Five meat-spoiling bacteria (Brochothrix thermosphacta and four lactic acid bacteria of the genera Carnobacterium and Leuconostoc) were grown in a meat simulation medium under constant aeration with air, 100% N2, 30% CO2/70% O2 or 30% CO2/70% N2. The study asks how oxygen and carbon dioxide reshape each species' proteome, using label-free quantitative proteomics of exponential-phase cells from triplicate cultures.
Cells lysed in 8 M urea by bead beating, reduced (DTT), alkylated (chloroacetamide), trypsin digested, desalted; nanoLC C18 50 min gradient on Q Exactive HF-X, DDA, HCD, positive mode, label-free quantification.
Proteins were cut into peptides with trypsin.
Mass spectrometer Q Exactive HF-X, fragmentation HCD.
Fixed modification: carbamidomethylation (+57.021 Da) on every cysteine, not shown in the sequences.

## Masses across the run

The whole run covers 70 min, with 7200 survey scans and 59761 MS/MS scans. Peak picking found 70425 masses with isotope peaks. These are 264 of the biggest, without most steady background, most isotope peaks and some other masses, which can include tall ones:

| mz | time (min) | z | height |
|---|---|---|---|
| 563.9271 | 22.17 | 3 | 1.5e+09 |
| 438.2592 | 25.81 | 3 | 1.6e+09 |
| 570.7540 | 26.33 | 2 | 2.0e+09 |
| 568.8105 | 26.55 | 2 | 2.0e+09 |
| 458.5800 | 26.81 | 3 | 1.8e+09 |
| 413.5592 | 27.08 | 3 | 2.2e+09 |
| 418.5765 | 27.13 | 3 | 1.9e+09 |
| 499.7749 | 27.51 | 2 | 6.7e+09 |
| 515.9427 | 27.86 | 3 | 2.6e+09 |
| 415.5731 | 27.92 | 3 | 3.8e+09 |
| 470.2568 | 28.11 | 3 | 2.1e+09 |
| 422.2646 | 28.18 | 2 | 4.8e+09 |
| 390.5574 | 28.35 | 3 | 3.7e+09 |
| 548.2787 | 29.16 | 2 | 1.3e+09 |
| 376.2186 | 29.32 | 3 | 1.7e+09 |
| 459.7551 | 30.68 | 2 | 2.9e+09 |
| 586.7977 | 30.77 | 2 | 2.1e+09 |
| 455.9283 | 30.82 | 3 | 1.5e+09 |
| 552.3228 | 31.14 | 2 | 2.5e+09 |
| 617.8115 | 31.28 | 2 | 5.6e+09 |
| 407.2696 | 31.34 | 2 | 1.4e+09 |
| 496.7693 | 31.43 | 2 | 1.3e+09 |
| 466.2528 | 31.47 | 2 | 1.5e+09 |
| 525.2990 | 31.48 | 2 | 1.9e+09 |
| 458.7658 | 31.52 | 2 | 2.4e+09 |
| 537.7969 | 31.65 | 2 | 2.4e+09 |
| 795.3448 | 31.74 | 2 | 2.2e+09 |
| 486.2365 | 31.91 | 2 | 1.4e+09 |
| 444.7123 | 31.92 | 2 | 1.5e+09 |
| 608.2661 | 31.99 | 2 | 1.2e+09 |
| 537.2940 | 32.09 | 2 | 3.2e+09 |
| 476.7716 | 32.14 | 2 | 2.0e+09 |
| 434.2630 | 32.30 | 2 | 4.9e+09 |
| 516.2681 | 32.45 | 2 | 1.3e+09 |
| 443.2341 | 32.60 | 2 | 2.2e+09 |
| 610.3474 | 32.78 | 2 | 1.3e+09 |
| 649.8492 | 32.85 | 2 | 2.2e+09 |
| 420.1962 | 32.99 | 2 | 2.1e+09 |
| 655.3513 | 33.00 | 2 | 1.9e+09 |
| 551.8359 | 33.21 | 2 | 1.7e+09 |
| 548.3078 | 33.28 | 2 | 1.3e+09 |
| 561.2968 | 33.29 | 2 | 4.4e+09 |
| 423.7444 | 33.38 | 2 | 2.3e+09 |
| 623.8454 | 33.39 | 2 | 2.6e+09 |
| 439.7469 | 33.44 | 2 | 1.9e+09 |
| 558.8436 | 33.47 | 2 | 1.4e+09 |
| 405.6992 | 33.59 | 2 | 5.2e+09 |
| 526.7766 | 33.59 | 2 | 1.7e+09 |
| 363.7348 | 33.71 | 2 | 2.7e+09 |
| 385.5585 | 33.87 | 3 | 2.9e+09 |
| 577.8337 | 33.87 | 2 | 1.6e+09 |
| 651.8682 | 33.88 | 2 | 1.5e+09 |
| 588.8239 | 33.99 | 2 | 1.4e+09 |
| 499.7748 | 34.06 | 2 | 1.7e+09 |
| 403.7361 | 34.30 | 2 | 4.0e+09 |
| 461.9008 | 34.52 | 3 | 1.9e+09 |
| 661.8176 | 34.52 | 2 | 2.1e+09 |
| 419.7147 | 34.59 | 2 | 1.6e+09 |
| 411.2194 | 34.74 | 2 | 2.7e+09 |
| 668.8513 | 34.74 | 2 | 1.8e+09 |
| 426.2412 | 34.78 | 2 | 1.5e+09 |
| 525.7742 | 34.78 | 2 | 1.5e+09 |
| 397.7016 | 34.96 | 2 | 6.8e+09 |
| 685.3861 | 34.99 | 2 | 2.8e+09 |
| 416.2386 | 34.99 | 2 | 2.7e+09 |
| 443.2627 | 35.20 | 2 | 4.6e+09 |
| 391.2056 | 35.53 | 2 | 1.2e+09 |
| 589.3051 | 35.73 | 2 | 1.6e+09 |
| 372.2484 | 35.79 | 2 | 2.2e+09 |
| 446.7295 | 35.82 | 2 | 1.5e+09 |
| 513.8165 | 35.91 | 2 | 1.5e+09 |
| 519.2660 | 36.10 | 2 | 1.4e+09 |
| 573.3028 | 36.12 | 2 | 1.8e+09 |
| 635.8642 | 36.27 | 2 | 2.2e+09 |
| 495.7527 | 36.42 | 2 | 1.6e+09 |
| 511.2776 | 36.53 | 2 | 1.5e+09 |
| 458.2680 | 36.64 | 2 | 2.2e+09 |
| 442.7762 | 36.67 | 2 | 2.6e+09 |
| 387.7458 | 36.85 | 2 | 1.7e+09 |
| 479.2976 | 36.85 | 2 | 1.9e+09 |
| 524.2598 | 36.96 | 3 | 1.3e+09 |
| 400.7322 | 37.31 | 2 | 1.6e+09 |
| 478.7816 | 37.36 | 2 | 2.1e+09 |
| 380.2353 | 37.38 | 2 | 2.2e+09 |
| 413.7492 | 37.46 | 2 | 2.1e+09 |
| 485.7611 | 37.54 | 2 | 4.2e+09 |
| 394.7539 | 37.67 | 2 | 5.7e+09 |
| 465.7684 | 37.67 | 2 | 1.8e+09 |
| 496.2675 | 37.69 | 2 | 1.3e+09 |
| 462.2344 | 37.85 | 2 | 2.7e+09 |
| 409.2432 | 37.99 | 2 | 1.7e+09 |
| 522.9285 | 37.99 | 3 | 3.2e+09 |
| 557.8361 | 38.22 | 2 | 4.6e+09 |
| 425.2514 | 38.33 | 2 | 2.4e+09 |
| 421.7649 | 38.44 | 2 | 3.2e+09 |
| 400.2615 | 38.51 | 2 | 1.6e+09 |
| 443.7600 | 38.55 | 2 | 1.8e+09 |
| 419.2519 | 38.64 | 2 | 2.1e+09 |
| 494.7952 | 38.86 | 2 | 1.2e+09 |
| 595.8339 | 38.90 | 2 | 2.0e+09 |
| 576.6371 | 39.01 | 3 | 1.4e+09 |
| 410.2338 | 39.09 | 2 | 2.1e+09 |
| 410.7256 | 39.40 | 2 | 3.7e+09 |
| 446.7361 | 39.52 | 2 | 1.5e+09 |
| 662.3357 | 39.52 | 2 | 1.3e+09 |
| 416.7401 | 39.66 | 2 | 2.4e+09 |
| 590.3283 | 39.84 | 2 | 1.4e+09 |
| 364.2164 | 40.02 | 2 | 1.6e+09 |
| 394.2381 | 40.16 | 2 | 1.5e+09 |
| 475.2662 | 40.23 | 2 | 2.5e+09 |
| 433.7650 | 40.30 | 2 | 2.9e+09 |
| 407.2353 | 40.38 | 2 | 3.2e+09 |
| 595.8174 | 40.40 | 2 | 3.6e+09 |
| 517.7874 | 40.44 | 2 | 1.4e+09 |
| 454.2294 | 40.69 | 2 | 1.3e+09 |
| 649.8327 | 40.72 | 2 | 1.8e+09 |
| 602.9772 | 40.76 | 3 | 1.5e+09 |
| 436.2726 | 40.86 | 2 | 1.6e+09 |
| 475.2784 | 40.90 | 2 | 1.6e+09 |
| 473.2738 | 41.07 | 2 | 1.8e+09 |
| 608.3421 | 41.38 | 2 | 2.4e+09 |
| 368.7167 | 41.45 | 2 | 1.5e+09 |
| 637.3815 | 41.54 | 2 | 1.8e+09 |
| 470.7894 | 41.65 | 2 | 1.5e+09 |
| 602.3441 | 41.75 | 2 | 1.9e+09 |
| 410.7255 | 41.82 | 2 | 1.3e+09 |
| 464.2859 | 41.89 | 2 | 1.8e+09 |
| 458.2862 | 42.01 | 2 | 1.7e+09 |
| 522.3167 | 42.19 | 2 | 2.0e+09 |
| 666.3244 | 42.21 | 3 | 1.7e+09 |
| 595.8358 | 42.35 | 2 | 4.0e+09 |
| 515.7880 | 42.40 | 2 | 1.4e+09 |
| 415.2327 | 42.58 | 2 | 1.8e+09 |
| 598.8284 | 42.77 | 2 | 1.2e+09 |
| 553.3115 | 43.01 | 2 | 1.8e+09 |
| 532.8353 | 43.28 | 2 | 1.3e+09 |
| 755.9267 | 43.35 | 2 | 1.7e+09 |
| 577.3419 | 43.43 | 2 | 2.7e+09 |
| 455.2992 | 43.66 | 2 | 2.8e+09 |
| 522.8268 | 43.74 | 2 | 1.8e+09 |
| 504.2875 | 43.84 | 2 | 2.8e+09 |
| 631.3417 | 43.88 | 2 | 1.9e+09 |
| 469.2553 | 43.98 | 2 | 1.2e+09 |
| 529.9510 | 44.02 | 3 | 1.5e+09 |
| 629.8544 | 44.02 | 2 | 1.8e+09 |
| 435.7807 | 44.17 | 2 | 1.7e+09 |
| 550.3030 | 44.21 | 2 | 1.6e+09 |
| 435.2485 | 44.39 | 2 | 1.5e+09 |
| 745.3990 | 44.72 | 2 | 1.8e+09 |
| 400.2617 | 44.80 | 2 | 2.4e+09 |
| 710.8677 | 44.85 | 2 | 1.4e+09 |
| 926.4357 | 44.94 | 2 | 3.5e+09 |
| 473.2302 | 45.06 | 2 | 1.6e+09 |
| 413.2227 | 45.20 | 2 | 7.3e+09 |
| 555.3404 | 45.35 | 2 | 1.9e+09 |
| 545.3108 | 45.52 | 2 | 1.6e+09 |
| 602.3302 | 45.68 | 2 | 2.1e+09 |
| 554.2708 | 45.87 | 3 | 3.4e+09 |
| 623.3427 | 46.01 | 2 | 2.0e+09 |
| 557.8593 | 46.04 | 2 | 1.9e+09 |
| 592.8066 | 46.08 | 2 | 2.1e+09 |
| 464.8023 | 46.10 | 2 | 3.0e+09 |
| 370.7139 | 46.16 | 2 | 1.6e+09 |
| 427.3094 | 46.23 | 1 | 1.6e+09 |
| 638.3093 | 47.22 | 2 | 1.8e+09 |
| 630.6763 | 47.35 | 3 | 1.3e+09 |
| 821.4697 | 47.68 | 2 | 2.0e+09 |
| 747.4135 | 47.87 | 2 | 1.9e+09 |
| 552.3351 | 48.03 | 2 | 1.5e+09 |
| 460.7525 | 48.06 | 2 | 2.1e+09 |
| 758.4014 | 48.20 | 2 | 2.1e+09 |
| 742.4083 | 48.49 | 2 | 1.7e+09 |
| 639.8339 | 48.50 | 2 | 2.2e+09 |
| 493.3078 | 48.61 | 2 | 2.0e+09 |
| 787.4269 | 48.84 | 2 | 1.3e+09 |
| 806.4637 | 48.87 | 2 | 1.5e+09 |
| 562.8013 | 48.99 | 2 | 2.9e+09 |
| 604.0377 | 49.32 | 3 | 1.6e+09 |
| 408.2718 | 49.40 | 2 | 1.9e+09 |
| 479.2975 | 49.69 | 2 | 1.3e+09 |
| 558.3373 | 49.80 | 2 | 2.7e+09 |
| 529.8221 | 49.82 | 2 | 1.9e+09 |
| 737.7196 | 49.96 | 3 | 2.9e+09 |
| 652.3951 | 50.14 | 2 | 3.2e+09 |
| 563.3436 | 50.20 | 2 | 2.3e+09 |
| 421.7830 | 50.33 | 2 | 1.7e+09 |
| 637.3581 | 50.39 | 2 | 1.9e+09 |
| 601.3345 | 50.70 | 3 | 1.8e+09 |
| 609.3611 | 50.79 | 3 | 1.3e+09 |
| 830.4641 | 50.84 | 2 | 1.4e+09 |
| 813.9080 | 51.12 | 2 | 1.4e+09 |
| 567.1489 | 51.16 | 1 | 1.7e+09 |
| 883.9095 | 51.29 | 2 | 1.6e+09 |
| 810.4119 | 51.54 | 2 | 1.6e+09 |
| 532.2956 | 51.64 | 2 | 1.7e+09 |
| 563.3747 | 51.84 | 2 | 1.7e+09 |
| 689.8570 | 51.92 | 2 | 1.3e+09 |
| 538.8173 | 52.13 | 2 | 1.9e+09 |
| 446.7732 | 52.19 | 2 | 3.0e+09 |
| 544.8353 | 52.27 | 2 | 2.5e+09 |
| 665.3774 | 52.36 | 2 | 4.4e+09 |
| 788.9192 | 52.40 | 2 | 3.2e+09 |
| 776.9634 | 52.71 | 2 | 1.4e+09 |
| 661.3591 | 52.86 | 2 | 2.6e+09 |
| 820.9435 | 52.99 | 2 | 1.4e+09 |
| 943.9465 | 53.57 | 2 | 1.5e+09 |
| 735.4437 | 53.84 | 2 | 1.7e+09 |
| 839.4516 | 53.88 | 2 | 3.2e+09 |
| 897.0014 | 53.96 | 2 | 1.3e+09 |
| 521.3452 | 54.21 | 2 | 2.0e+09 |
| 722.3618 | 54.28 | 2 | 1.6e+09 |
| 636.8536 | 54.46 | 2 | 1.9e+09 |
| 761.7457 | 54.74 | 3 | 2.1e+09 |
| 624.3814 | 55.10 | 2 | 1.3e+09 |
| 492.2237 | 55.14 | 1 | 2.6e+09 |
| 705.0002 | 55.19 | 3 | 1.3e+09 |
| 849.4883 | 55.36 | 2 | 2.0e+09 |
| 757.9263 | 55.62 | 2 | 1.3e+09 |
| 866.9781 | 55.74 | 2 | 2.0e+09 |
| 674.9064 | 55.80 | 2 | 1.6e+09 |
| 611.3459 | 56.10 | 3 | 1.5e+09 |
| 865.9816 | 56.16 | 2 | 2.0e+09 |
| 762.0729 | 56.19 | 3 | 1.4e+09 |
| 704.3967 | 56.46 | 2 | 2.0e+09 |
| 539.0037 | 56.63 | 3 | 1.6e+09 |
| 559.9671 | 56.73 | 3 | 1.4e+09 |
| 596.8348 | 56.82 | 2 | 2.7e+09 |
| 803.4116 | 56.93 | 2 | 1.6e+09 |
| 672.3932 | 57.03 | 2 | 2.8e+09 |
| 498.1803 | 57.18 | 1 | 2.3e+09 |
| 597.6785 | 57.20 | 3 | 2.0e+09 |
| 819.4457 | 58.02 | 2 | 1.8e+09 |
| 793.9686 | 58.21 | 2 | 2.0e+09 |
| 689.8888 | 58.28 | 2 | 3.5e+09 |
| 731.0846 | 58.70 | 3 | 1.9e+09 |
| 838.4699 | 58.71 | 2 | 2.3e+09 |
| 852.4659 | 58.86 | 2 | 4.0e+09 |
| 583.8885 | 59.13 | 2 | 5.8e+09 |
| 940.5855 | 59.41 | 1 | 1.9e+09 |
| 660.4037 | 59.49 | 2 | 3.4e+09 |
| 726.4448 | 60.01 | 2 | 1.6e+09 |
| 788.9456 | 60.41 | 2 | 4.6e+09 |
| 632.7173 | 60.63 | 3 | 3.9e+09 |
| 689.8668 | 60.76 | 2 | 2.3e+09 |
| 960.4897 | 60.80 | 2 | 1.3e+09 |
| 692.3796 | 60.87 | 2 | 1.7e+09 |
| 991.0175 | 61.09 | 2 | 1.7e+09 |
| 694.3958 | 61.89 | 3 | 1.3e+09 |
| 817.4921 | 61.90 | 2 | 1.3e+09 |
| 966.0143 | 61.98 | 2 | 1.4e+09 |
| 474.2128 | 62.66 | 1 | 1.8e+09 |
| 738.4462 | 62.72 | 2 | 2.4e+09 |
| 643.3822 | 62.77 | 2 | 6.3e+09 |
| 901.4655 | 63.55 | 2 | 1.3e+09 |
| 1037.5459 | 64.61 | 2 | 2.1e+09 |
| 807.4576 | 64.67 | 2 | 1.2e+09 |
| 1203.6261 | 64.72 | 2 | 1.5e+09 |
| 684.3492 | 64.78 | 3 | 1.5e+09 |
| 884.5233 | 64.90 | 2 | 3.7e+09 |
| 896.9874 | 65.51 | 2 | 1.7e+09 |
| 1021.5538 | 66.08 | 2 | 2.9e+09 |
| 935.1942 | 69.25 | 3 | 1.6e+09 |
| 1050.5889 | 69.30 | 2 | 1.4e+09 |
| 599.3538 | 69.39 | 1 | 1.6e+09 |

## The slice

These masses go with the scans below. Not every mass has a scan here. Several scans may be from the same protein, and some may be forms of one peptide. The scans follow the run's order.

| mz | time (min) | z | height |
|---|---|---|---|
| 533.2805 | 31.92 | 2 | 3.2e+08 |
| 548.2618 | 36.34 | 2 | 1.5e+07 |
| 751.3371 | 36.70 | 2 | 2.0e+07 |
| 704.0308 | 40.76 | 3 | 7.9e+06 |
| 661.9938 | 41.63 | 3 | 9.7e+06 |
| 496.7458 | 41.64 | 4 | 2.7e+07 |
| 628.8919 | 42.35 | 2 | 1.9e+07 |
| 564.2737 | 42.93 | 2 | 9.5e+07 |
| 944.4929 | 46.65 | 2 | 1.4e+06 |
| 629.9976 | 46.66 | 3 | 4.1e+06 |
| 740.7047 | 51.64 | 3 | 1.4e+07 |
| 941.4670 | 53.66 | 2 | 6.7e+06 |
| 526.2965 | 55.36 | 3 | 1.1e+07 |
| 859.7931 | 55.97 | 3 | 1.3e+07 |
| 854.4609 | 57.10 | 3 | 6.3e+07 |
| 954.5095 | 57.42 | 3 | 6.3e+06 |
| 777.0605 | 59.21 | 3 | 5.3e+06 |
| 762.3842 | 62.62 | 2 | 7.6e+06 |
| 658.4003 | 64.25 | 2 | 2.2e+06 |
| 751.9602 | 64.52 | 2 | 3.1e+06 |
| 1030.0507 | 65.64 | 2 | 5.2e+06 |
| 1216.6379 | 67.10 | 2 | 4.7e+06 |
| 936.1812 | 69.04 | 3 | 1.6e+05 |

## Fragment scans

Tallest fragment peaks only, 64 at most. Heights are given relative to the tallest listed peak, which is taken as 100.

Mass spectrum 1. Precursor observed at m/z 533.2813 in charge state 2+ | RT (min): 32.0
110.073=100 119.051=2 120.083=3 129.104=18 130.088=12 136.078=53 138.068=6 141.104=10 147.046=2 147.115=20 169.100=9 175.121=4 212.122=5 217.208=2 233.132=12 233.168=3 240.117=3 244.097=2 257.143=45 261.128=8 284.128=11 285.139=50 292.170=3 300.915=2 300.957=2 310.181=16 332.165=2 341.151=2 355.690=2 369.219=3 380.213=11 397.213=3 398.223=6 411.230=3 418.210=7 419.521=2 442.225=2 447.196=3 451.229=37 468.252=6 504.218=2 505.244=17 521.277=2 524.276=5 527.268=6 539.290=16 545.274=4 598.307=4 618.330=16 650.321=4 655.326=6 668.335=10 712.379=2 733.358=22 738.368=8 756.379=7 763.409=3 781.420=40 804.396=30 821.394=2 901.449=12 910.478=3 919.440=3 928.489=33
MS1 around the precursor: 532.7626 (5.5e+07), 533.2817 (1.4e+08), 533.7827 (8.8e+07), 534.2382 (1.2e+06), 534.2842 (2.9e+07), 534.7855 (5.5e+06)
Assignment: HFIEAGTYK (0.99)
From: Beta-ketoacyl-[acyl-carrier-protein] synthase III (fabH, A0A1D2KCR8)
Labelled peaks: 110.07 -> imm(H), 120.08 -> imm(F), 129.10 -> y1-H2O+, 130.09 -> y1-NH3+, 136.08 -> imm(Y), 147.12 -> y1+, 257.14 -> a2+, 285.14 -> b2+, 292.17 -> y2-H2O+, 310.18 -> y2+, 380.21 -> b3-H2O+, 398.22 -> b3+, 411.23 -> y3+, 451.23 -> y4-NH3+, 468.25 -> y4+, 521.28 -> y5-H2O+, 524.28 -> precursor-H2O++, 527.27 -> b4+, 539.29 -> y5+, 598.31 -> b5+, 650.32 -> y6-H2O+, 655.33 -> b6+, 668.34 -> y6+, 738.37 -> b7-H2O+, 756.38 -> b7+, 763.41 -> y7-H2O+, 781.42 -> y7+, 910.48 -> y8-H2O+, 919.44 -> b8+, 928.49 -> y8+
Another precursor seems to contribute: YPADLSGGER/2 at m/z 532.76, with 175.12 -> y1+, 261.13 -> b2+, 332.17 -> b3+, 418.21 -> y4+, 447.20 -> b4+, 505.24 -> y5+, 618.33 -> y6+, 733.36 -> y7+, 804.40 -> y8+, 901.45 -> y9+

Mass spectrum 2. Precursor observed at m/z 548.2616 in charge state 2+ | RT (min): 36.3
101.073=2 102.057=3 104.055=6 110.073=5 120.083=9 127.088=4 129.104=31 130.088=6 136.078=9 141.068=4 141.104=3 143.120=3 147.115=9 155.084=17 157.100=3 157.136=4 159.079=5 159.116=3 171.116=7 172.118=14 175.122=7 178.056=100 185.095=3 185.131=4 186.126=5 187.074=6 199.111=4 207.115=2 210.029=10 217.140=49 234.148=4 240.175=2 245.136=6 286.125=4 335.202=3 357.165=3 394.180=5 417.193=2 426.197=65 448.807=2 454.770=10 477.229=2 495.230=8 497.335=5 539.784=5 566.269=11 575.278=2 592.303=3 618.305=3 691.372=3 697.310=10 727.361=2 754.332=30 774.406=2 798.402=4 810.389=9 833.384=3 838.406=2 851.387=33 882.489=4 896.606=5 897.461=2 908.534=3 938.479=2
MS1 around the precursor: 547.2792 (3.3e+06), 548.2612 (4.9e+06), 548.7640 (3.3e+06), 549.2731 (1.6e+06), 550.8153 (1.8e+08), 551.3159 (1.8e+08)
Assignment: MIPGMATCSK (0.99)
From: 1,4-dihydroxy-2-naphthoate octaprenyltransferase (menA, A0A1D2KUT6)
Labelled peaks: 104.06 -> imm(M), 127.09 -> int(PG-CO), 129.10 -> y1-H2O+, 130.09 -> y1-NH3+, 147.12 -> y1+, 155.08 -> int(PG), 217.14 -> a2+, 234.15 -> y2+, 245.14 -> b2+, 286.13 -> int(PGM), 357.17 -> int(PGMA), 394.18 -> y3+, 417.19 -> y8-H2O++, 426.20 -> y8++, 495.23 -> y4+, 566.27 -> y5+, 697.31 -> y6+, 754.33 -> y7+, 833.38 -> y8-H2O+, 851.39 -> y8+

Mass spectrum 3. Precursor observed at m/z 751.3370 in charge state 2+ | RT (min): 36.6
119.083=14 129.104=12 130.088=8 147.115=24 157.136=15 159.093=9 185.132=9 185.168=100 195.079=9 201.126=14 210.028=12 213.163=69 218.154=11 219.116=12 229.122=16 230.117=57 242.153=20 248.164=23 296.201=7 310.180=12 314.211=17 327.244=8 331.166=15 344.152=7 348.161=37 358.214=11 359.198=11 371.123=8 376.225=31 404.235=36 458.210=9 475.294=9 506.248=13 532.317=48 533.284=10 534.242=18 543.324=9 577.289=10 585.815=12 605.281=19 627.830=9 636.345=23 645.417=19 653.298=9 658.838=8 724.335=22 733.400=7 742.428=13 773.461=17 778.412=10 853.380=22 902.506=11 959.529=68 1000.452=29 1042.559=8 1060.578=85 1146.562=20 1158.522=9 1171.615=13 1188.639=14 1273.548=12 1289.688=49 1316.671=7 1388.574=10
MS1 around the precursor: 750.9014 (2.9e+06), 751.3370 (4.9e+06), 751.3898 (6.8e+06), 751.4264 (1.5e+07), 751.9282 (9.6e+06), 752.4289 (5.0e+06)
Assignment: IDDGTFEANNDYK (0.99)
From: Ribonuclease 3 (rnc, A0A1D2KVZ1)
Labelled peaks: 129.10 -> y1-H2O+, 130.09 -> y1-NH3+, 147.12 -> y1+, 201.13 -> a2+, 229.12 -> b2+, 310.18 -> y2+, 344.15 -> b3+, 653.30 -> y5+, 724.34 -> y6+, 853.38 -> y7+, 1000.45 -> y8+, 1158.52 -> y10+, 1273.55 -> y11+, 1388.57 -> y12+
Another precursor seems to contribute: VITQTGEQLGVQTK/2 at m/z 751.42, with 213.16 -> b2+, 248.16 -> y2+, 314.21 -> b3+, 376.23 -> y3+, 475.29 -> y4+, 532.32 -> y5+, 543.32 -> b5+, 773.46 -> y7+, 902.51 -> y8+, 959.53 -> y9+, 1060.58 -> y10+, 1188.64 -> y11+, 1289.69 -> y12+

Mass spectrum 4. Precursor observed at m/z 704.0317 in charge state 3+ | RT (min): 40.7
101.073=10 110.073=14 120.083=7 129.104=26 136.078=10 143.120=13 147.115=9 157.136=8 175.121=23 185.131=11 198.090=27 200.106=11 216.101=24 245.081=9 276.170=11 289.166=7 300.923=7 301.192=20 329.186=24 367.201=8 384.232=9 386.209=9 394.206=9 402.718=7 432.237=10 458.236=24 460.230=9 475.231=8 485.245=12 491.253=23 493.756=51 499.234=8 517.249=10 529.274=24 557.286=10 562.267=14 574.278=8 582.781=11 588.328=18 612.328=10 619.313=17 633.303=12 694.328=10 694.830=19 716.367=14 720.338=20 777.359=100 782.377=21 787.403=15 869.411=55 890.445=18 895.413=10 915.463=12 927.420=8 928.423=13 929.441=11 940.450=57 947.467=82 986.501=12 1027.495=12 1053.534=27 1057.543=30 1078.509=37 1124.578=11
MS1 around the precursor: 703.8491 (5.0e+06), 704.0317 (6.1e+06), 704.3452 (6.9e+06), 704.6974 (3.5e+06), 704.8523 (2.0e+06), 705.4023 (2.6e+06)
Assignment: KTAEQSAAQAALASYQSQEK (0.99)
From: Ribonuclease 3 (rnc, A0A1D2KVZ1)
Labelled peaks: 101.07 -> imm(Q), 129.10 -> y1-H2O+, 136.08 -> imm(Y), 147.12 -> y1+, 301.19 -> b3+, 384.23 -> int(QAAL), 386.21 -> y3-H2O+, 394.21 -> b8++, 458.24 -> b9++, 485.25 -> b10-NH3++, 491.25 -> y4+, 493.76 -> b10++, 529.27 -> b11++, 612.33 -> b13-H2O++, 619.31 -> y5+, 716.37 -> b7+, 782.38 -> y6+, 787.40 -> b8+, 869.41 -> y7+, 915.46 -> b9+, 940.45 -> y8+, 986.50 -> b10+, 1053.53 -> y9+, 1057.54 -> b11+, 1124.58 -> y10+

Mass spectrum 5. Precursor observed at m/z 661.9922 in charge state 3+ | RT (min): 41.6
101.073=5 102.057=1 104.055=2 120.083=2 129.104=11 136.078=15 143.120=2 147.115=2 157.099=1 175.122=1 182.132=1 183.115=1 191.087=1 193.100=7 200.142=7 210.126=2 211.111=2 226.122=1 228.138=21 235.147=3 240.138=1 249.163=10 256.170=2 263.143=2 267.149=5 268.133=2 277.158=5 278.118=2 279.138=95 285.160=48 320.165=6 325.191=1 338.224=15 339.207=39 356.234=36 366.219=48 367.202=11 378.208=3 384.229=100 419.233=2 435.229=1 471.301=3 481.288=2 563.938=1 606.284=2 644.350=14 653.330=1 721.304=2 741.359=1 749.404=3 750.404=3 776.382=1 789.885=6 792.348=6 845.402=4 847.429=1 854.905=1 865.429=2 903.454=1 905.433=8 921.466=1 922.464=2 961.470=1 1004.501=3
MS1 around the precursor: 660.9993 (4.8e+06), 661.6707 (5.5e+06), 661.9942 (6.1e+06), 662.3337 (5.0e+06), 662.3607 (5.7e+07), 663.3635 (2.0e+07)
Assignment: LYEPFEDSKEHEGYLK (0.90)
From: Ribosome maturation factor RimP (rimP, A0A1D2L8M6)
Labelled peaks: 120.08 -> imm(F), 136.08 -> imm(Y), 147.12 -> y1+, 249.16 -> a2+, 277.16 -> b2+, 378.21 -> a3+, 741.36 -> y12++, 789.89 -> y13++, 845.40 -> y14-H2O++

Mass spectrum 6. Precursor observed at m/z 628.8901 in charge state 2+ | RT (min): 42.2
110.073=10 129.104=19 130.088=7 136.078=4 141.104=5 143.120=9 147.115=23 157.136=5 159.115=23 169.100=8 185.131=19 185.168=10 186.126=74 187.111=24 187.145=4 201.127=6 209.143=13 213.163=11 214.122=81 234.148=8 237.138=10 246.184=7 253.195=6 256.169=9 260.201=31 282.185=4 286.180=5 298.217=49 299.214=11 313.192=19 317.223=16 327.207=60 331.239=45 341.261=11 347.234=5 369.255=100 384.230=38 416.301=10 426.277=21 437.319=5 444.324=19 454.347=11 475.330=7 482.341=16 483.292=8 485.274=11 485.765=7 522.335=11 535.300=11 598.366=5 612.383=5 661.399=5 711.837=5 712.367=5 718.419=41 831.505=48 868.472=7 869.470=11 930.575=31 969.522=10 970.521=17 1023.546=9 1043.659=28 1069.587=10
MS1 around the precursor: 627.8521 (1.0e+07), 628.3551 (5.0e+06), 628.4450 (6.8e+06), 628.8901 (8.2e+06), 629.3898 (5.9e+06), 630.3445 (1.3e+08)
Assignment: NVLVIGADKLSK (0.99)
From: Beta-ketoacyl-[acyl-carrier-protein] synthase III (fabH, A0A1D2KCR8)
Labelled peaks: 129.10 -> y1-H2O+, 130.09 -> y1-NH3+, 147.12 -> y1+, 186.13 -> a2+, 214.12 -> b2+, 234.15 -> y2+, 299.21 -> a3+, 327.21 -> b3+, 347.23 -> y3+, 426.28 -> b4+, 475.33 -> y4+, 522.34 -> y10++, 661.40 -> y6+, 718.42 -> y7+, 831.51 -> y8+, 930.58 -> y9+, 1043.66 -> y10+

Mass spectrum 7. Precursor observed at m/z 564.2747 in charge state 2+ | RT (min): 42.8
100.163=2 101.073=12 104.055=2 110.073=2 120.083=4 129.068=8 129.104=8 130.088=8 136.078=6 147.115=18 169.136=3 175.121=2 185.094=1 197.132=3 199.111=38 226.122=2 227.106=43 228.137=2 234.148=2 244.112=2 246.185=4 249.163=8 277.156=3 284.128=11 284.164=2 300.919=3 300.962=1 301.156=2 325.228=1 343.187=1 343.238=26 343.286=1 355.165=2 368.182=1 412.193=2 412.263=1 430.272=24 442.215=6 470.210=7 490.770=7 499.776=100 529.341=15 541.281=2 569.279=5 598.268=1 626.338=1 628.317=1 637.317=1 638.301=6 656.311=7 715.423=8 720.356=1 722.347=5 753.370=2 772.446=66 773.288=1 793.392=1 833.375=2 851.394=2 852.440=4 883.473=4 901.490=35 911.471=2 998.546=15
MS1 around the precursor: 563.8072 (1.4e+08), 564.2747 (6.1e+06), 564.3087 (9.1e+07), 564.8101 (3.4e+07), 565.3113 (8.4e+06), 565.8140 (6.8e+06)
Assignment: LYEPFEDSK (0.90)
From: Ribosome maturation factor RimP (rimP, A0A1D2L8M6)
Labelled peaks: 120.08 -> imm(F), 129.10 -> y1-H2O+, 130.09 -> y1-NH3+, 136.08 -> imm(Y), 147.12 -> y1+, 234.15 -> y2+, 249.16 -> a2+, 277.16 -> b2+, 722.35 -> y6+, 833.38 -> y7-H2O+, 851.39 -> y7+
Another precursor seems to contribute: GAPEGWVSPVK/2 at m/z 563.81, with 129.07 -> b2+, 226.12 -> b3+, 246.19 -> y2+, 343.24 -> y3+, 355.17 -> b4+, 430.27 -> y4+, 529.34 -> y5+, 598.27 -> b6+, 715.42 -> y6+, 772.45 -> y7+, 901.49 -> y8+, 998.55 -> y9+

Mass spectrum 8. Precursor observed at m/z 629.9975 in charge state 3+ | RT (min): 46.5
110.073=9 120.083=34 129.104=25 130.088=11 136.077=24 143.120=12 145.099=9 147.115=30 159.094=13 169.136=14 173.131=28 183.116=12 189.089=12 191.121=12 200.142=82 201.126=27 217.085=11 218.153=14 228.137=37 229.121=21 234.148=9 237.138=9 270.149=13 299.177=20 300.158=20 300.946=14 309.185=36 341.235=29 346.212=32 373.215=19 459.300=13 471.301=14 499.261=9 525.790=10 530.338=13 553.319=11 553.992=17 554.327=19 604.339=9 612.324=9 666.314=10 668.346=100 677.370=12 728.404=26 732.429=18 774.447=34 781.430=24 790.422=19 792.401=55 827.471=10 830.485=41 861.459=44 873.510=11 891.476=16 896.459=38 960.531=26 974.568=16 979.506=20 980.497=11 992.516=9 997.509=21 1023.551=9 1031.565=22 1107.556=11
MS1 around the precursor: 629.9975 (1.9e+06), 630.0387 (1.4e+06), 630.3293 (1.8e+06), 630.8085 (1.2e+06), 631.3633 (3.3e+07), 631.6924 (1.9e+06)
Assignment: RIAPDDIDTVDM[+15.9949]AIGAAK (0.99)
From: Beta-ketoacyl-[acyl-carrier-protein] synthase III (fabH, A0A1D2KCR8)
Labelled peaks: 129.10 -> y1-H2O+, 130.09 -> y1-NH3+, 145.10 -> y3++, 147.12 -> y1+, 200.14 -> y2-H2O+, 201.13 -> y2-NH3+, 218.15 -> y2+, 341.24 -> b3+, 346.21 -> y4+, 459.30 -> y5+, 499.26 -> b9++, 530.34 -> y6+, 553.32 -> b5+, 668.35 -> b6+, 677.37 -> y7+, 728.40 -> y8-CH4SO+, 781.43 -> b7+, 792.40 -> y8+, 827.47 -> y9-CH4SO+, 891.48 -> y9+, 896.46 -> b8+, 979.51 -> b9-H2O+, 992.52 -> y10+, 997.51 -> b9+, 1107.56 -> y11+

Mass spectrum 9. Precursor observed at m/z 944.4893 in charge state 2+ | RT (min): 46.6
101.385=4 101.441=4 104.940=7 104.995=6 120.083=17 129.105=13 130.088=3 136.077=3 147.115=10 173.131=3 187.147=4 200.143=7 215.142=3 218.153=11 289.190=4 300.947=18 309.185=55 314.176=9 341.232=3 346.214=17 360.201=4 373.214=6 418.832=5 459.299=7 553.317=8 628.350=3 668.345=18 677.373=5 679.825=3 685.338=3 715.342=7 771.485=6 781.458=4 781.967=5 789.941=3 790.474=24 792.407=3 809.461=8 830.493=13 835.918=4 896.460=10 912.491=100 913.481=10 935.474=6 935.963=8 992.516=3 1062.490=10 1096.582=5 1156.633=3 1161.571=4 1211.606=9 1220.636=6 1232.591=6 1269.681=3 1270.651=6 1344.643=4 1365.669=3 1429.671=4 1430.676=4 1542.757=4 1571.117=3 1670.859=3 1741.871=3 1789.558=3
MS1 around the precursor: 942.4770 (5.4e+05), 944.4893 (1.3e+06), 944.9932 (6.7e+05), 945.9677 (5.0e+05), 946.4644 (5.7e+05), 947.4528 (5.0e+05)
Same neutral mass as scan 8, in a different charge state and at about the same time. Shared peaks include scan 8's b8+, y1+, y2+, y4+, y5+, y7+, y8+ and y10+.
Assignment: RIAPDDIDTVDM[+15.9949]AIGAAK (0.99)
From: Beta-ketoacyl-[acyl-carrier-protein] synthase III (fabH, A0A1D2KCR8)
Labelled peaks: 129.11 -> y1-H2O+, 130.09 -> y1-NH3+, 147.12 -> y1+, 200.14 -> y2-H2O+, 218.15 -> y2+, 289.19 -> y3+, 341.23 -> b3+, 346.21 -> y4+, 459.30 -> y5+, 553.32 -> b5+, 668.35 -> b6+, 677.37 -> y7+, 679.83 -> b12++, 715.34 -> b13++, 792.41 -> y8+, 835.92 -> b16++, 896.46 -> b8+, 912.49 -> precursor-CH4SO++, 935.47 -> precursor-H2O++, 992.52 -> y10+, 1096.58 -> b10+, 1156.63 -> y12-CH4SO+, 1211.61 -> b11+, 1220.64 -> y12+, 1429.67 -> b13+, 1430.68 -> b13+ 13C, 1542.76 -> b14+, 1741.87 -> b17+

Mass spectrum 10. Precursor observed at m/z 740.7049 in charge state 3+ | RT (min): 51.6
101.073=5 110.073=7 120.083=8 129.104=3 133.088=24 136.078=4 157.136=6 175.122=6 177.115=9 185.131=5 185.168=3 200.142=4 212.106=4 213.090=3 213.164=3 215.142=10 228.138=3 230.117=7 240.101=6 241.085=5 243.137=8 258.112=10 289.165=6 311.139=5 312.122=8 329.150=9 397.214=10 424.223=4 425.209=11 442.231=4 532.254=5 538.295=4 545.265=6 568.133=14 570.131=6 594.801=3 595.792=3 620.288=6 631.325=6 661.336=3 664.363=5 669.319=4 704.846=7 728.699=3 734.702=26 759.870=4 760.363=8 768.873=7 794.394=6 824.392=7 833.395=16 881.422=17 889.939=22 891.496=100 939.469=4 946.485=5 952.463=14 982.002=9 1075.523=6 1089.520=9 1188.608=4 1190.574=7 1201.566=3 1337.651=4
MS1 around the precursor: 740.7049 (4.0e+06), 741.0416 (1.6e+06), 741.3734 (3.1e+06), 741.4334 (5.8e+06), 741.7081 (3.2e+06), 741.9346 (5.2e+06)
Assignment: QEALLEQAFTHASYVNENR (0.99)
From: Ribonuclease 3 (rnc, A0A1D2KVZ1)
Labelled peaks: 101.07 -> a1+, 110.07 -> imm(H), 120.08 -> imm(F), 136.08 -> imm(Y), 157.14 -> int(AL-CO), 175.12 -> y1+, 185.13 -> int(AL), 215.14 -> int(LE-CO), 230.12 -> a2+, 240.10 -> b2-H2O+, 241.09 -> b2-NH3+, 243.14 -> int(LE), 258.11 -> b2+, 289.17 -> y2+, 311.14 -> b3-H2O+, 312.12 -> b3-NH3+, 329.15 -> b3+, 424.22 -> b4-H2O+, 425.21 -> b4-NH3+, 442.23 -> b4+, 532.25 -> y4+, 538.30 -> b5-NH3+, 545.27 -> y9++, 595.79 -> y10++, 631.33 -> y5+, 661.34 -> b12-H2O++, 669.32 -> y11++, 704.85 -> y12++, 734.70 -> precursor-H2O+++, 759.87 -> y13-H2O++, 760.36 -> y13-NH3++, 768.87 -> y13++, 794.39 -> y6+, 824.39 -> y14-H2O++, 833.40 -> y14++, 881.42 -> y7+, 889.94 -> y15++, 946.49 -> y16++, 952.46 -> y8+, 982.00 -> y17++, 1089.52 -> y9+, 1190.57 -> y10+, 1337.65 -> y11+

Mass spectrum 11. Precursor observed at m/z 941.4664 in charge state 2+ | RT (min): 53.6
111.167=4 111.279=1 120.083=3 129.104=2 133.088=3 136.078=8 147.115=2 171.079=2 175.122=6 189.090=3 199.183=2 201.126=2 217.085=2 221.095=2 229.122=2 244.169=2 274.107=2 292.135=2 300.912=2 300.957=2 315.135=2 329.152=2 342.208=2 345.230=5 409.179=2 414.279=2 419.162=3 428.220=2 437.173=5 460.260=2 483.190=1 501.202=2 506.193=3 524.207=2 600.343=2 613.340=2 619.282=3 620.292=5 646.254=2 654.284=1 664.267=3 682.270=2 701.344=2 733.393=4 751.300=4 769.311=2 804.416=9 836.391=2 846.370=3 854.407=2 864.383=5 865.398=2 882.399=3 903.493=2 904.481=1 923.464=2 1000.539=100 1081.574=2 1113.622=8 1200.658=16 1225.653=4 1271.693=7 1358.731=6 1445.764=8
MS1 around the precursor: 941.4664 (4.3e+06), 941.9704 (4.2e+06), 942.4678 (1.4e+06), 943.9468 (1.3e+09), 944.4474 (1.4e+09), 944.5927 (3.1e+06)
Assignment: YGN[+0.9840]TSSASIPVALCDAVR (0.95)
From: Beta-ketoacyl-[acyl-carrier-protein] synthase III (fabH, A0A1D2KCR8)
Labelled peaks: 136.08 -> imm(Y), 171.08 -> int(TS-H2O), 175.12 -> y1+, 189.09 -> int(TS), 201.13 -> int(SI), 217.09 -> int(N[+0.9840]T), 221.10 -> b2+, 274.11 -> int(GN[+0.9840]T), 345.23 -> y3+, 409.18 -> a4+, 419.16 -> b4-H2O+, 437.17 -> b4+, 460.26 -> y4+, 506.19 -> b5-H2O+, 524.21 -> b5+, 620.29 -> y5+, 664.27 -> b7-H2O+, 751.30 -> b8-H2O+, 769.31 -> b8+, 804.42 -> y7+, 854.41 -> a9+, 864.38 -> b9-H2O+, 882.40 -> b9+, 903.49 -> y8+, 1000.54 -> y9+, 1113.62 -> y10+, 1200.66 -> y11+, 1271.69 -> y12+, 1358.73 -> y13+, 1445.76 -> y14+

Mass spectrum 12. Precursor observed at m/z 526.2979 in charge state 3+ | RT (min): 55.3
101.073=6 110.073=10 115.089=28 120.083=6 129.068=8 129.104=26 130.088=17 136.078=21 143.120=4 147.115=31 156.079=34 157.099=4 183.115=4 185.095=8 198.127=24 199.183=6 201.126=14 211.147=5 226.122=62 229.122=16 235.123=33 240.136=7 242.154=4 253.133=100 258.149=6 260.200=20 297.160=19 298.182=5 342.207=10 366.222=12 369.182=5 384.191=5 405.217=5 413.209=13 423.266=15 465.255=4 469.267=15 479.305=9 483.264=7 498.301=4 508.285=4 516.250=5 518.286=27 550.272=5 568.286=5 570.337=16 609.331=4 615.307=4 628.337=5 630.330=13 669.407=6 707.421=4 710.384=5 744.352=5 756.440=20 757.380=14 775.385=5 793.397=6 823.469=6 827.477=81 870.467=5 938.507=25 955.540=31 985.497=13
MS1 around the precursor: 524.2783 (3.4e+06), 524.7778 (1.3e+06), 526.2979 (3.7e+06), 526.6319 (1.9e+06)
Assignment: AGIEKEELDLLIPH (0.99)
From: Beta-ketoacyl-[acyl-carrier-protein] synthase III (fabH, A0A1D2KCR8)
Labelled peaks: 101.07 -> a2+, 110.07 -> imm(H), 129.07 -> b2+, 156.08 -> y1+, 235.12 -> y2-H2O+, 242.15 -> b3+, 253.13 -> y2+, 342.21 -> int(LDL), 366.22 -> y3+, 479.31 -> y4+, 628.34 -> b6+, 707.42 -> y6+, 757.38 -> b7+, 870.47 -> b8+, 985.50 -> b9+

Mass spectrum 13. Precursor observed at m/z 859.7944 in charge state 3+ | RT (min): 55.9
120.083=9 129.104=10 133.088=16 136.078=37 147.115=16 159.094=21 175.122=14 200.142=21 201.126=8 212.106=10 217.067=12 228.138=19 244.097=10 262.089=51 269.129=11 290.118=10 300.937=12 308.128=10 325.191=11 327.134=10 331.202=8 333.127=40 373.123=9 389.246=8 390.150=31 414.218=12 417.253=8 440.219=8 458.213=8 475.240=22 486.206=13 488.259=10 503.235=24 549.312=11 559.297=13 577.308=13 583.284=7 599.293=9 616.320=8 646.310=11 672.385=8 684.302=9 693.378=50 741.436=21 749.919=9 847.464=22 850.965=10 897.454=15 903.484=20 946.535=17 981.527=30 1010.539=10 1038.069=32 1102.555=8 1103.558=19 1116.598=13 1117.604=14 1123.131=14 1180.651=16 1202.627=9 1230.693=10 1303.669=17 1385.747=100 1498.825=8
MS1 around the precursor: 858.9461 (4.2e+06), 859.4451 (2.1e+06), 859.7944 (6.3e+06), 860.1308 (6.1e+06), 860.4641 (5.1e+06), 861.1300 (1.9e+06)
Assignment: M[+15.9949]NAGILGVGSYIPDNIVTNKDLEK (0.99)
From: Beta-ketoacyl-[acyl-carrier-protein] synthase III (fabH, A0A1D2KCR8)
Labelled peaks: 129.10 -> y1-H2O+, 136.08 -> imm(Y), 147.12 -> y1+, 200.14 -> int(NI-CO), 201.13 -> int(VT), 228.14 -> int(NI), 262.09 -> b2+, 269.13 -> b3-CH4SO+, 290.12 -> int(GSY-H2O), 308.13 -> int(GSY), 327.13 -> int(PDN), 333.13 -> b3+, 373.12 -> b4-NH3+, 389.25 -> y3+, 390.15 -> b4+, 440.22 -> int(IPDN), 475.24 -> a5+, 486.21 -> b5-NH3+, 503.24 -> b5+, 599.29 -> b6-NH3+, 616.32 -> b6+, 693.38 -> y12++, 749.92 -> y13++, 847.46 -> y7+, 903.48 -> y16++, 946.54 -> y8+, 981.53 -> y18++, 1038.07 -> y19++, 1123.13 -> y21++, 1385.75 -> y12+, 1498.83 -> y13+

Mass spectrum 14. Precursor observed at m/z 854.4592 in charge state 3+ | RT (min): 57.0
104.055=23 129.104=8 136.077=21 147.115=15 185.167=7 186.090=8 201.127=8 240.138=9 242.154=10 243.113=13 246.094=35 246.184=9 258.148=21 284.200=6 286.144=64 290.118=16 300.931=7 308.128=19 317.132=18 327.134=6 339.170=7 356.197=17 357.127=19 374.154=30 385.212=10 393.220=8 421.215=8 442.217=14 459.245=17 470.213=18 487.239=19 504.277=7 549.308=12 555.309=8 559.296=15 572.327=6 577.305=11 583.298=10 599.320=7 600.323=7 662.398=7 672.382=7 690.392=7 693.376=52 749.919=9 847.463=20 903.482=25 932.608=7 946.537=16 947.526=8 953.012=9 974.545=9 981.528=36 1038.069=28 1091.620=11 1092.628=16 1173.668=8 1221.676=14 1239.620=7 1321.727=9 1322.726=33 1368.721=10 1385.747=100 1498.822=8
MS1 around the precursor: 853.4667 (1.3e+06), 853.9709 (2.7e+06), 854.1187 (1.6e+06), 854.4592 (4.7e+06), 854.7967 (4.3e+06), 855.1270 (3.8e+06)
Compared with scan 13, the neutral mass is about 16.01 Da lighter. Recurring here: that scan's y8+, y12+, y12++, y13+, y13++, y16++, y18++ and y19++. Shifted by that mass: that scan's b4+ to 374.15, b5+ to 487.24, b6+ to 600.32.
Assignment: MNAGILGVGSYIPDNIVTNKDLEK (0.98)
From: Beta-ketoacyl-[acyl-carrier-protein] synthase III (fabH, A0A1D2KCR8)
Labelled peaks: 104.06 -> imm(M), 129.10 -> y1-H2O+, 136.08 -> imm(Y), 147.12 -> y1+, 186.09 -> int(NA), 201.13 -> int(VT), 242.15 -> int(AGI), 243.11 -> int(NAG), 246.09 -> b2+, 258.15 -> y2-H2O+, 284.20 -> int(GIL), 290.12 -> int(GSY-H2O), 308.13 -> int(GSY), 317.13 -> b3+, 327.13 -> int(PDN), 356.20 -> int(NAGI), 357.13 -> b4-NH3+, 374.15 -> b4+, 421.22 -> int(GSYI), 459.25 -> a5+, 470.21 -> b5-NH3+, 487.24 -> b5+, 504.28 -> y4+, 572.33 -> a6+, 583.30 -> b6-NH3+, 600.32 -> b6+, 693.38 -> y12++, 749.92 -> y13++, 847.46 -> y7+, 903.48 -> y16++, 946.54 -> y8+, 953.01 -> y17++, 981.53 -> y18++, 1038.07 -> y19++, 1173.67 -> y10+, 1368.72 -> y12-NH3+, 1385.75 -> y12+, 1498.82 -> y13+

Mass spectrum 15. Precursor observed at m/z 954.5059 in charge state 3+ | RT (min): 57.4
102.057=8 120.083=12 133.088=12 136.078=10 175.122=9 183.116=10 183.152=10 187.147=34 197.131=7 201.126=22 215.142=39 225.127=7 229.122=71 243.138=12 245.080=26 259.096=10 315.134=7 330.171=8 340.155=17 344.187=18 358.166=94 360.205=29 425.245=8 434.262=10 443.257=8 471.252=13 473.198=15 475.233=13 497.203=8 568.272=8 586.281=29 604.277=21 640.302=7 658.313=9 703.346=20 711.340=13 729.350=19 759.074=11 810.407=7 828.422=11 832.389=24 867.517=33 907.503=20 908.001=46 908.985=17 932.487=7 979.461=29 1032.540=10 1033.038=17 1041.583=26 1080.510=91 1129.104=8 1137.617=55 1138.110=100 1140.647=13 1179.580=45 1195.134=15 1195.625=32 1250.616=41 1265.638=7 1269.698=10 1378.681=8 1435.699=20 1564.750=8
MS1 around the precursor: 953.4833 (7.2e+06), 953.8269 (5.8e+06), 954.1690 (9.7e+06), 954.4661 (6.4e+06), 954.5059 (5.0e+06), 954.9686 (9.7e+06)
Assignment: LDELDPIEQNYFLEVSSPGAERPLK picked at isotope +2 (0.85)
From: Ribosome maturation factor RimP (rimP, A0A1D2L8M6)
Labelled peaks: 102.06 -> imm(E), 120.08 -> imm(F), 136.08 -> imm(Y), 201.13 -> a2+, 229.12 -> b2+, 330.17 -> a3+, 340.16 -> b3-H2O+, 358.17 -> b3+, 434.26 -> y8++, 443.26 -> a4+, 471.25 -> b4+, 568.27 -> b5-H2O+, 586.28 -> b5+, 867.52 -> y8+, 1032.54 -> y18++, 1033.04 -> y18++ 13C, 1041.58 -> y10+, 1129.10 -> y20-NH3++, 1137.62 -> y20++, 1138.11 -> y20++ 13C, 1140.65 -> y11+, 1269.70 -> y12+

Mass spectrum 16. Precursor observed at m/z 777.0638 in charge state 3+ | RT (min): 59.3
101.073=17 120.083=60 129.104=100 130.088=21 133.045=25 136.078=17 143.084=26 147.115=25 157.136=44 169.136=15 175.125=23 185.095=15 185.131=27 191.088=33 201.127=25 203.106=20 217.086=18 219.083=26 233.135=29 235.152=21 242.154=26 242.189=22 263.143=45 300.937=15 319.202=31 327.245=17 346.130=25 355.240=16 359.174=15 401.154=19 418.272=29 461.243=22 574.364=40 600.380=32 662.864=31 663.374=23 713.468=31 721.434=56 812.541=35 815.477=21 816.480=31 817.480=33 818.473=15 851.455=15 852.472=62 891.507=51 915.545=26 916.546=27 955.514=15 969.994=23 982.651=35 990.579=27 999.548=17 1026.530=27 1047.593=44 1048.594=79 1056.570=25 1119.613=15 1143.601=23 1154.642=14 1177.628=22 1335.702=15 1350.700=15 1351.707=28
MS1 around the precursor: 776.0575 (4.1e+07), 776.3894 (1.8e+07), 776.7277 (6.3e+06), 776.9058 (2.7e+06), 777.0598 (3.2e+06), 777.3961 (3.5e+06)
Assignment: KIPGMDLEAACSGFMFGVVTAK (0.99)
From: Beta-ketoacyl-[acyl-carrier-protein] synthase III (fabH, A0A1D2KCR8)
Labelled peaks: 120.08 -> imm(F), 129.10 -> y1-H2O+, 130.09 -> y1-NH3+, 133.05 -> imm(C(cam)), 147.12 -> y1+, 201.13 -> y2-NH3+, 242.19 -> b2+, 319.20 -> y3+, 401.15 -> int(PGMD), 418.27 -> y4+, 574.36 -> y6+, 721.43 -> y7+, 852.47 -> y8+, 999.55 -> y9+, 1056.57 -> y10+, 1143.60 -> y11+

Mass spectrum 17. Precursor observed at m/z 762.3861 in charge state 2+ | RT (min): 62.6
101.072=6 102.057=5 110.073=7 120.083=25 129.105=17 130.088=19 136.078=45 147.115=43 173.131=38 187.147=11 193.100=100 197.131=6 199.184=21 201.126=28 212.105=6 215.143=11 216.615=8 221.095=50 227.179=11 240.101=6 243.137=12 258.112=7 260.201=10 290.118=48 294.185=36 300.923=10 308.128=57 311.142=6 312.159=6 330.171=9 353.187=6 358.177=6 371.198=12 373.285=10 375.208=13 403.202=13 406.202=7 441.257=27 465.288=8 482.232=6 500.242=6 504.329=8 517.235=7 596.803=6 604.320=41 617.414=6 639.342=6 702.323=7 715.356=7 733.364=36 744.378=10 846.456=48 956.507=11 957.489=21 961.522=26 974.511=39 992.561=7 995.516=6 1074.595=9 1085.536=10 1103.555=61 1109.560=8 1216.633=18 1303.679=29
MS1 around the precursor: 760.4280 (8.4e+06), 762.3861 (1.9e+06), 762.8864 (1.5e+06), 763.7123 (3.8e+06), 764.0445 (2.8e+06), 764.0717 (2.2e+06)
Assignment: GYSLEQLEYFFK (0.99)
From: Myo-inositol transporter (iolT, A0A2X0S6G9)
Labelled peaks: 101.07 -> imm(Q), 102.06 -> imm(E), 120.08 -> imm(F), 129.11 -> y1-H2O+, 130.09 -> y1-NH3+, 136.08 -> imm(Y), 147.12 -> y1+, 173.13 -> int(SL-CO), 193.10 -> a2+, 201.13 -> int(SL), 215.14 -> int(LE-CO), 221.10 -> b2+, 240.10 -> int(EQ-H2O), 243.14 -> int(LE), 258.11 -> int(EQ), 290.12 -> b3-H2O+, 294.19 -> y2+, 308.13 -> b3+, 311.14 -> int(YF), 312.16 -> int(SLE-H2O), 330.17 -> int(SLE), 353.19 -> int(LEQ-H2O), 371.20 -> int(LEQ), 403.20 -> b4-H2O+, 406.20 -> int(LEY), 441.26 -> y3+, 500.24 -> int(EQLE), 604.32 -> y4+, 715.36 -> y5-H2O+, 733.36 -> y5+, 846.46 -> y6+, 956.51 -> y7-H2O+, 957.49 -> y7-NH3+, 974.51 -> y7+, 1085.54 -> y8-H2O+, 1103.56 -> y8+, 1216.63 -> y9+, 1303.68 -> y10+

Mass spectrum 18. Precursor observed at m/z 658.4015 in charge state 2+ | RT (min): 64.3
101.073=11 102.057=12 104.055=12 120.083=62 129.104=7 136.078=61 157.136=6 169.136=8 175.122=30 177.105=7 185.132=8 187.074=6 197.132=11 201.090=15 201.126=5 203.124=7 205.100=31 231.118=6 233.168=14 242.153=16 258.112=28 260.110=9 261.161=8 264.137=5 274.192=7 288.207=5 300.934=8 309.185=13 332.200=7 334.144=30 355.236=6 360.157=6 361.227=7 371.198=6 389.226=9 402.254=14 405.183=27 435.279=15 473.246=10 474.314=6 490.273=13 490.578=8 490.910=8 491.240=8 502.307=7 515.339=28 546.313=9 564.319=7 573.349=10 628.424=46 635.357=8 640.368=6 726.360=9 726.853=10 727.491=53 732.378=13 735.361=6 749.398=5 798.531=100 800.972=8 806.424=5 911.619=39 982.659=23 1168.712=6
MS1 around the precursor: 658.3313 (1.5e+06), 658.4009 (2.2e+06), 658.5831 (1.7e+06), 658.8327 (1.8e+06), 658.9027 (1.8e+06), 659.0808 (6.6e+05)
Assignment: FGEALAVLLQVR (0.99)
From: Myo-inositol transporter (iolT, A0A2X0S6G9)
Labelled peaks: 101.07 -> imm(Q), 102.06 -> imm(E), 120.08 -> imm(F), 157.14 -> int(AL-CO), 175.12 -> y1+, 177.11 -> a2+, 185.13 -> int(AL), 187.07 -> int(GE), 201.09 -> int(EA), 205.10 -> b2+, 242.15 -> int(LQ), 258.11 -> int(GEA), 274.19 -> y2+, 334.14 -> b3+, 355.24 -> int(LLQ), 371.20 -> int(GEAL), 402.25 -> y3+, 405.18 -> b4+, 515.34 -> y4+, 628.42 -> y5+, 727.49 -> y6+, 798.53 -> y7+, 911.62 -> y8+, 982.66 -> y9+

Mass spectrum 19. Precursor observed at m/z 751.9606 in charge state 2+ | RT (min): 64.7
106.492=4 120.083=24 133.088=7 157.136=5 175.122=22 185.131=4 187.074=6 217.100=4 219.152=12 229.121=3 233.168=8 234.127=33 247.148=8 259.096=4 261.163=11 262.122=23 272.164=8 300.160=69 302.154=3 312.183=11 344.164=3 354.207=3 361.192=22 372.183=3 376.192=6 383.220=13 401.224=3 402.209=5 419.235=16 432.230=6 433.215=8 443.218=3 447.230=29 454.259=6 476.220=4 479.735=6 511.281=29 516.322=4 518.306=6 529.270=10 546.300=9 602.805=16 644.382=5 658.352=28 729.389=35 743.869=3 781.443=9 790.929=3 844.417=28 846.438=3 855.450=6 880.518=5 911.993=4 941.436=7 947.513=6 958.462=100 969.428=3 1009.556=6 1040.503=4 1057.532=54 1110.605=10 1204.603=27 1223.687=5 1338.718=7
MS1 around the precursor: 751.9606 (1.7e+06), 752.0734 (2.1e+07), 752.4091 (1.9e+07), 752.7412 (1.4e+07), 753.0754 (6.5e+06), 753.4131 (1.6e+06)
Assignment: no confident match

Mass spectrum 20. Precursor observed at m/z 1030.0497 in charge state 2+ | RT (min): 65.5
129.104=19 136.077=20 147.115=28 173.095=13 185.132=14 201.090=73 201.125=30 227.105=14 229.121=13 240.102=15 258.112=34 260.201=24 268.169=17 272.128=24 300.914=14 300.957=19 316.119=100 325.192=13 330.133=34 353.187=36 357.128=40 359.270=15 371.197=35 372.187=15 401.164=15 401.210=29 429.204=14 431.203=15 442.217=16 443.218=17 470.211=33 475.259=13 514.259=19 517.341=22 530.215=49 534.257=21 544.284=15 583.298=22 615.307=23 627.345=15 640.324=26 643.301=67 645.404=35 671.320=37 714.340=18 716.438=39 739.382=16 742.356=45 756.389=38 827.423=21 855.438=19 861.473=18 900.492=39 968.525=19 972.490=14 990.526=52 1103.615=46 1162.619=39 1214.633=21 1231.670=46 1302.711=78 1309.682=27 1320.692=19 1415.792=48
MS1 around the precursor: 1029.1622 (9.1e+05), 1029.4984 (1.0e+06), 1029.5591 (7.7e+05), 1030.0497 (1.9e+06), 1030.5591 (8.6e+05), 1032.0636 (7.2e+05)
Assignment: MN[-17.0265]AGILGVGSYIPDNIVTNK (0.40)
From: Beta-ketoacyl-[acyl-carrier-protein] synthase III (fabH, A0A1D2KCR8), if the peptide is right
Labelled peaks: 129.10 -> y1-H2O+, 136.08 -> imm(Y), 147.12 -> y1+, 357.13 -> b4+, 442.22 -> a5+, 470.21 -> b5+, 583.30 -> b6+, 640.32 -> b7+, 739.38 -> b8+, 900.49 -> y8+, 1320.69 -> y12+

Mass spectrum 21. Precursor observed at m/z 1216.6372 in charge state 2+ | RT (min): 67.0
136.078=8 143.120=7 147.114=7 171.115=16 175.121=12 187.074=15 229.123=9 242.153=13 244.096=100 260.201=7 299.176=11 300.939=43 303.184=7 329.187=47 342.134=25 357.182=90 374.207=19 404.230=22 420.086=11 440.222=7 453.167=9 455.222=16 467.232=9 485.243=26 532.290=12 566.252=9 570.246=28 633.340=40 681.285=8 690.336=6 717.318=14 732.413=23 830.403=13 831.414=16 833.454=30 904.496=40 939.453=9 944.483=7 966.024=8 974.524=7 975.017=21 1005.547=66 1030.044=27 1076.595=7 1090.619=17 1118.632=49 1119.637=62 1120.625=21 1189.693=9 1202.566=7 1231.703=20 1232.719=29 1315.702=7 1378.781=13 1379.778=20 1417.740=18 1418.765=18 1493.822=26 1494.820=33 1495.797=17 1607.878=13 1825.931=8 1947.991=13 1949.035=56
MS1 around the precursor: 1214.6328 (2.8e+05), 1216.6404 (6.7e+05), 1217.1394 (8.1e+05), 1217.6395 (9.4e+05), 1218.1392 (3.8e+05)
Assignment: DAGLQPEDIDFIITATVTQTQR (0.99)
From: Beta-ketoacyl-[acyl-carrier-protein] synthase III (fabH, A0A1D2KCR8)
Labelled peaks: 143.12 -> int(GL-CO), 171.12 -> int(GL), 175.12 -> y1+, 187.07 -> b2+, 229.12 -> int(DI), 242.15 -> int(LQ), 244.10 -> b3+, 299.18 -> int(GLQ), 303.18 -> y2+, 329.19 -> a4+, 342.13 -> int(PED), 357.18 -> b4+, 404.23 -> y3+, 455.22 -> int(PEDI), 467.23 -> b5-H2O+, 485.24 -> b5+, 532.29 -> y4+, 570.25 -> int(PEDID), 633.34 -> y5+, 717.32 -> int(PEDIDF), 732.41 -> y6+, 833.45 -> y7+, 904.50 -> y8+, 939.45 -> b9+, 974.52 -> y17++, 1005.55 -> y9+, 1030.04 -> y18-NH3++, 1118.63 -> y10+, 1119.64 -> y10+ 13C, 1378.78 -> y12+, 1379.78 -> y12+ 13C, 1493.82 -> y13+, 1494.82 -> y13+ 13C

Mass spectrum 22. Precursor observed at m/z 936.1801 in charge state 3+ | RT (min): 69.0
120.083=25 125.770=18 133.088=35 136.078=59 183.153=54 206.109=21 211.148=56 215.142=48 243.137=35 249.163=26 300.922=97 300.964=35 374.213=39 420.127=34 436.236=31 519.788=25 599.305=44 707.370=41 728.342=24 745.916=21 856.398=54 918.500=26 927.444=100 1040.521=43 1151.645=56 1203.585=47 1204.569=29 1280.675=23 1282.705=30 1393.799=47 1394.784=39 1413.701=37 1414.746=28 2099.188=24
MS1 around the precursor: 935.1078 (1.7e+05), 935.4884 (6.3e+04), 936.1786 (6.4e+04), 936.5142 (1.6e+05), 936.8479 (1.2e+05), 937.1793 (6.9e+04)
Assignment: IEPIITLSHFEIPLYIAQEYGGFR (0.99)
From: 6-phospho-beta-glucosidase (CNY62_08265, A0A1D2LVZ2)
Labelled peaks: 120.08 -> imm(F), 136.08 -> imm(Y), 183.15 -> int(PI-CO), 211.15 -> int(PI), 215.14 -> a2+, 243.14 -> b2+, 374.21 -> int(PLY), 436.24 -> y4+, 599.31 -> y5+, 707.37 -> y12++, 728.34 -> y6+, 745.92 -> b13++, 856.40 -> y7+, 927.44 -> y8+, 1040.52 -> y9+, 1151.65 -> b10+, 1203.59 -> y10+, 1280.68 -> b11+, 1282.71 -> y22++, 1393.80 -> b12+, 1413.70 -> y12+

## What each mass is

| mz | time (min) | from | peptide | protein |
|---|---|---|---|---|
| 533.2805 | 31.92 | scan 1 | HFIEAGTYK | fabH |
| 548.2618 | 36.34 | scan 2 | MIPGMATCSK | menA |
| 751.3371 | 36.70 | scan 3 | IDDGTFEANNDYK | rnc |
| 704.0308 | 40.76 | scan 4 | KTAEQSAAQAALASYQSQEK | rnc |
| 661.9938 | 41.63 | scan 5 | LYEPFEDSKEHEGYLK | rimP |
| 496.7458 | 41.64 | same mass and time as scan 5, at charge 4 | LYEPFEDSKEHEGYLK | rimP |
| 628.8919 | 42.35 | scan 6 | NVLVIGADKLSK | fabH |
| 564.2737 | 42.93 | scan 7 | LYEPFEDSK | rimP |
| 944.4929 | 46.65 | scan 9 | RIAPDDIDTVDM[+15.9949]AIGAAK | fabH |
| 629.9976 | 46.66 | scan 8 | RIAPDDIDTVDM[+15.9949]AIGAAK | fabH |
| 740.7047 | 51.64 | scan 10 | QEALLEQAFTHASYVNENR | rnc |
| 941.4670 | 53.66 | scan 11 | YGN[+0.9840]TSSASIPVALCDAVR | fabH |
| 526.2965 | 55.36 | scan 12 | AGIEKEELDLLIPH | fabH |
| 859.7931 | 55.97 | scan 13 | M[+15.9949]NAGILGVGSYIPDNIVTNKDLEK | fabH |
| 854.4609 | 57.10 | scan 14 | MNAGILGVGSYIPDNIVTNKDLEK | fabH |
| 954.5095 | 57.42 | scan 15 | LDELDPIEQNYFLEVSSPGAERPLK picked at isotope +2 | rimP |
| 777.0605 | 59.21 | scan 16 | KIPGMDLEAACSGFMFGVVTAK | fabH |
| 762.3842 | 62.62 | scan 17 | GYSLEQLEYFFK | iolT |
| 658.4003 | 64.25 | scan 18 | FGEALAVLLQVR | iolT |
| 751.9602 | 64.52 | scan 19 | unknown | - |
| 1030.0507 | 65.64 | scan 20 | MN[-17.0265]AGILGVGSYIPDNIVTNK (only a guess) | fabH, if the peptide is right |
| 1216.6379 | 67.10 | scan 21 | DAGLQPEDIDFIITATVTQTQR | fabH |
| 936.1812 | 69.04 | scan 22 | IEPIITLSHFEIPLYIAQEYGGFR | 6-phospho-beta-glucosidase (A0A1D2LVZ2) |

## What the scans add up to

- Scans 1, 6, 8, 9, 11, 12, 13, 14, 16 and 21: 8 peptides of Beta-ketoacyl-[acyl-carrier-protein] synthase III (fabH, A0A1D2KCR8). These scans cover residues 1-24, 43-60, 65-86, 102-144, 224-237 and 265-282 of its 312 residues. Scan 20 may belong here too.
- Scans 3, 4 and 10: 3 peptides of Ribonuclease 3 (rnc, A0A1D2KVZ1). These scans cover residues 17-35, 149-161 and 212-231 of its 233 residues.
- Scans 5, 7 and 15: 3 peptides of Ribosome maturation factor RimP (rimP, A0A1D2L8M6). These scans cover residues 63-87 and 104-119 of its 151 residues.
- Scans 17 and 18: 2 peptides of Myo-inositol transporter (iolT, A0A2X0S6G9). These scans cover residues 214-225 and 452-463 of its 469 residues.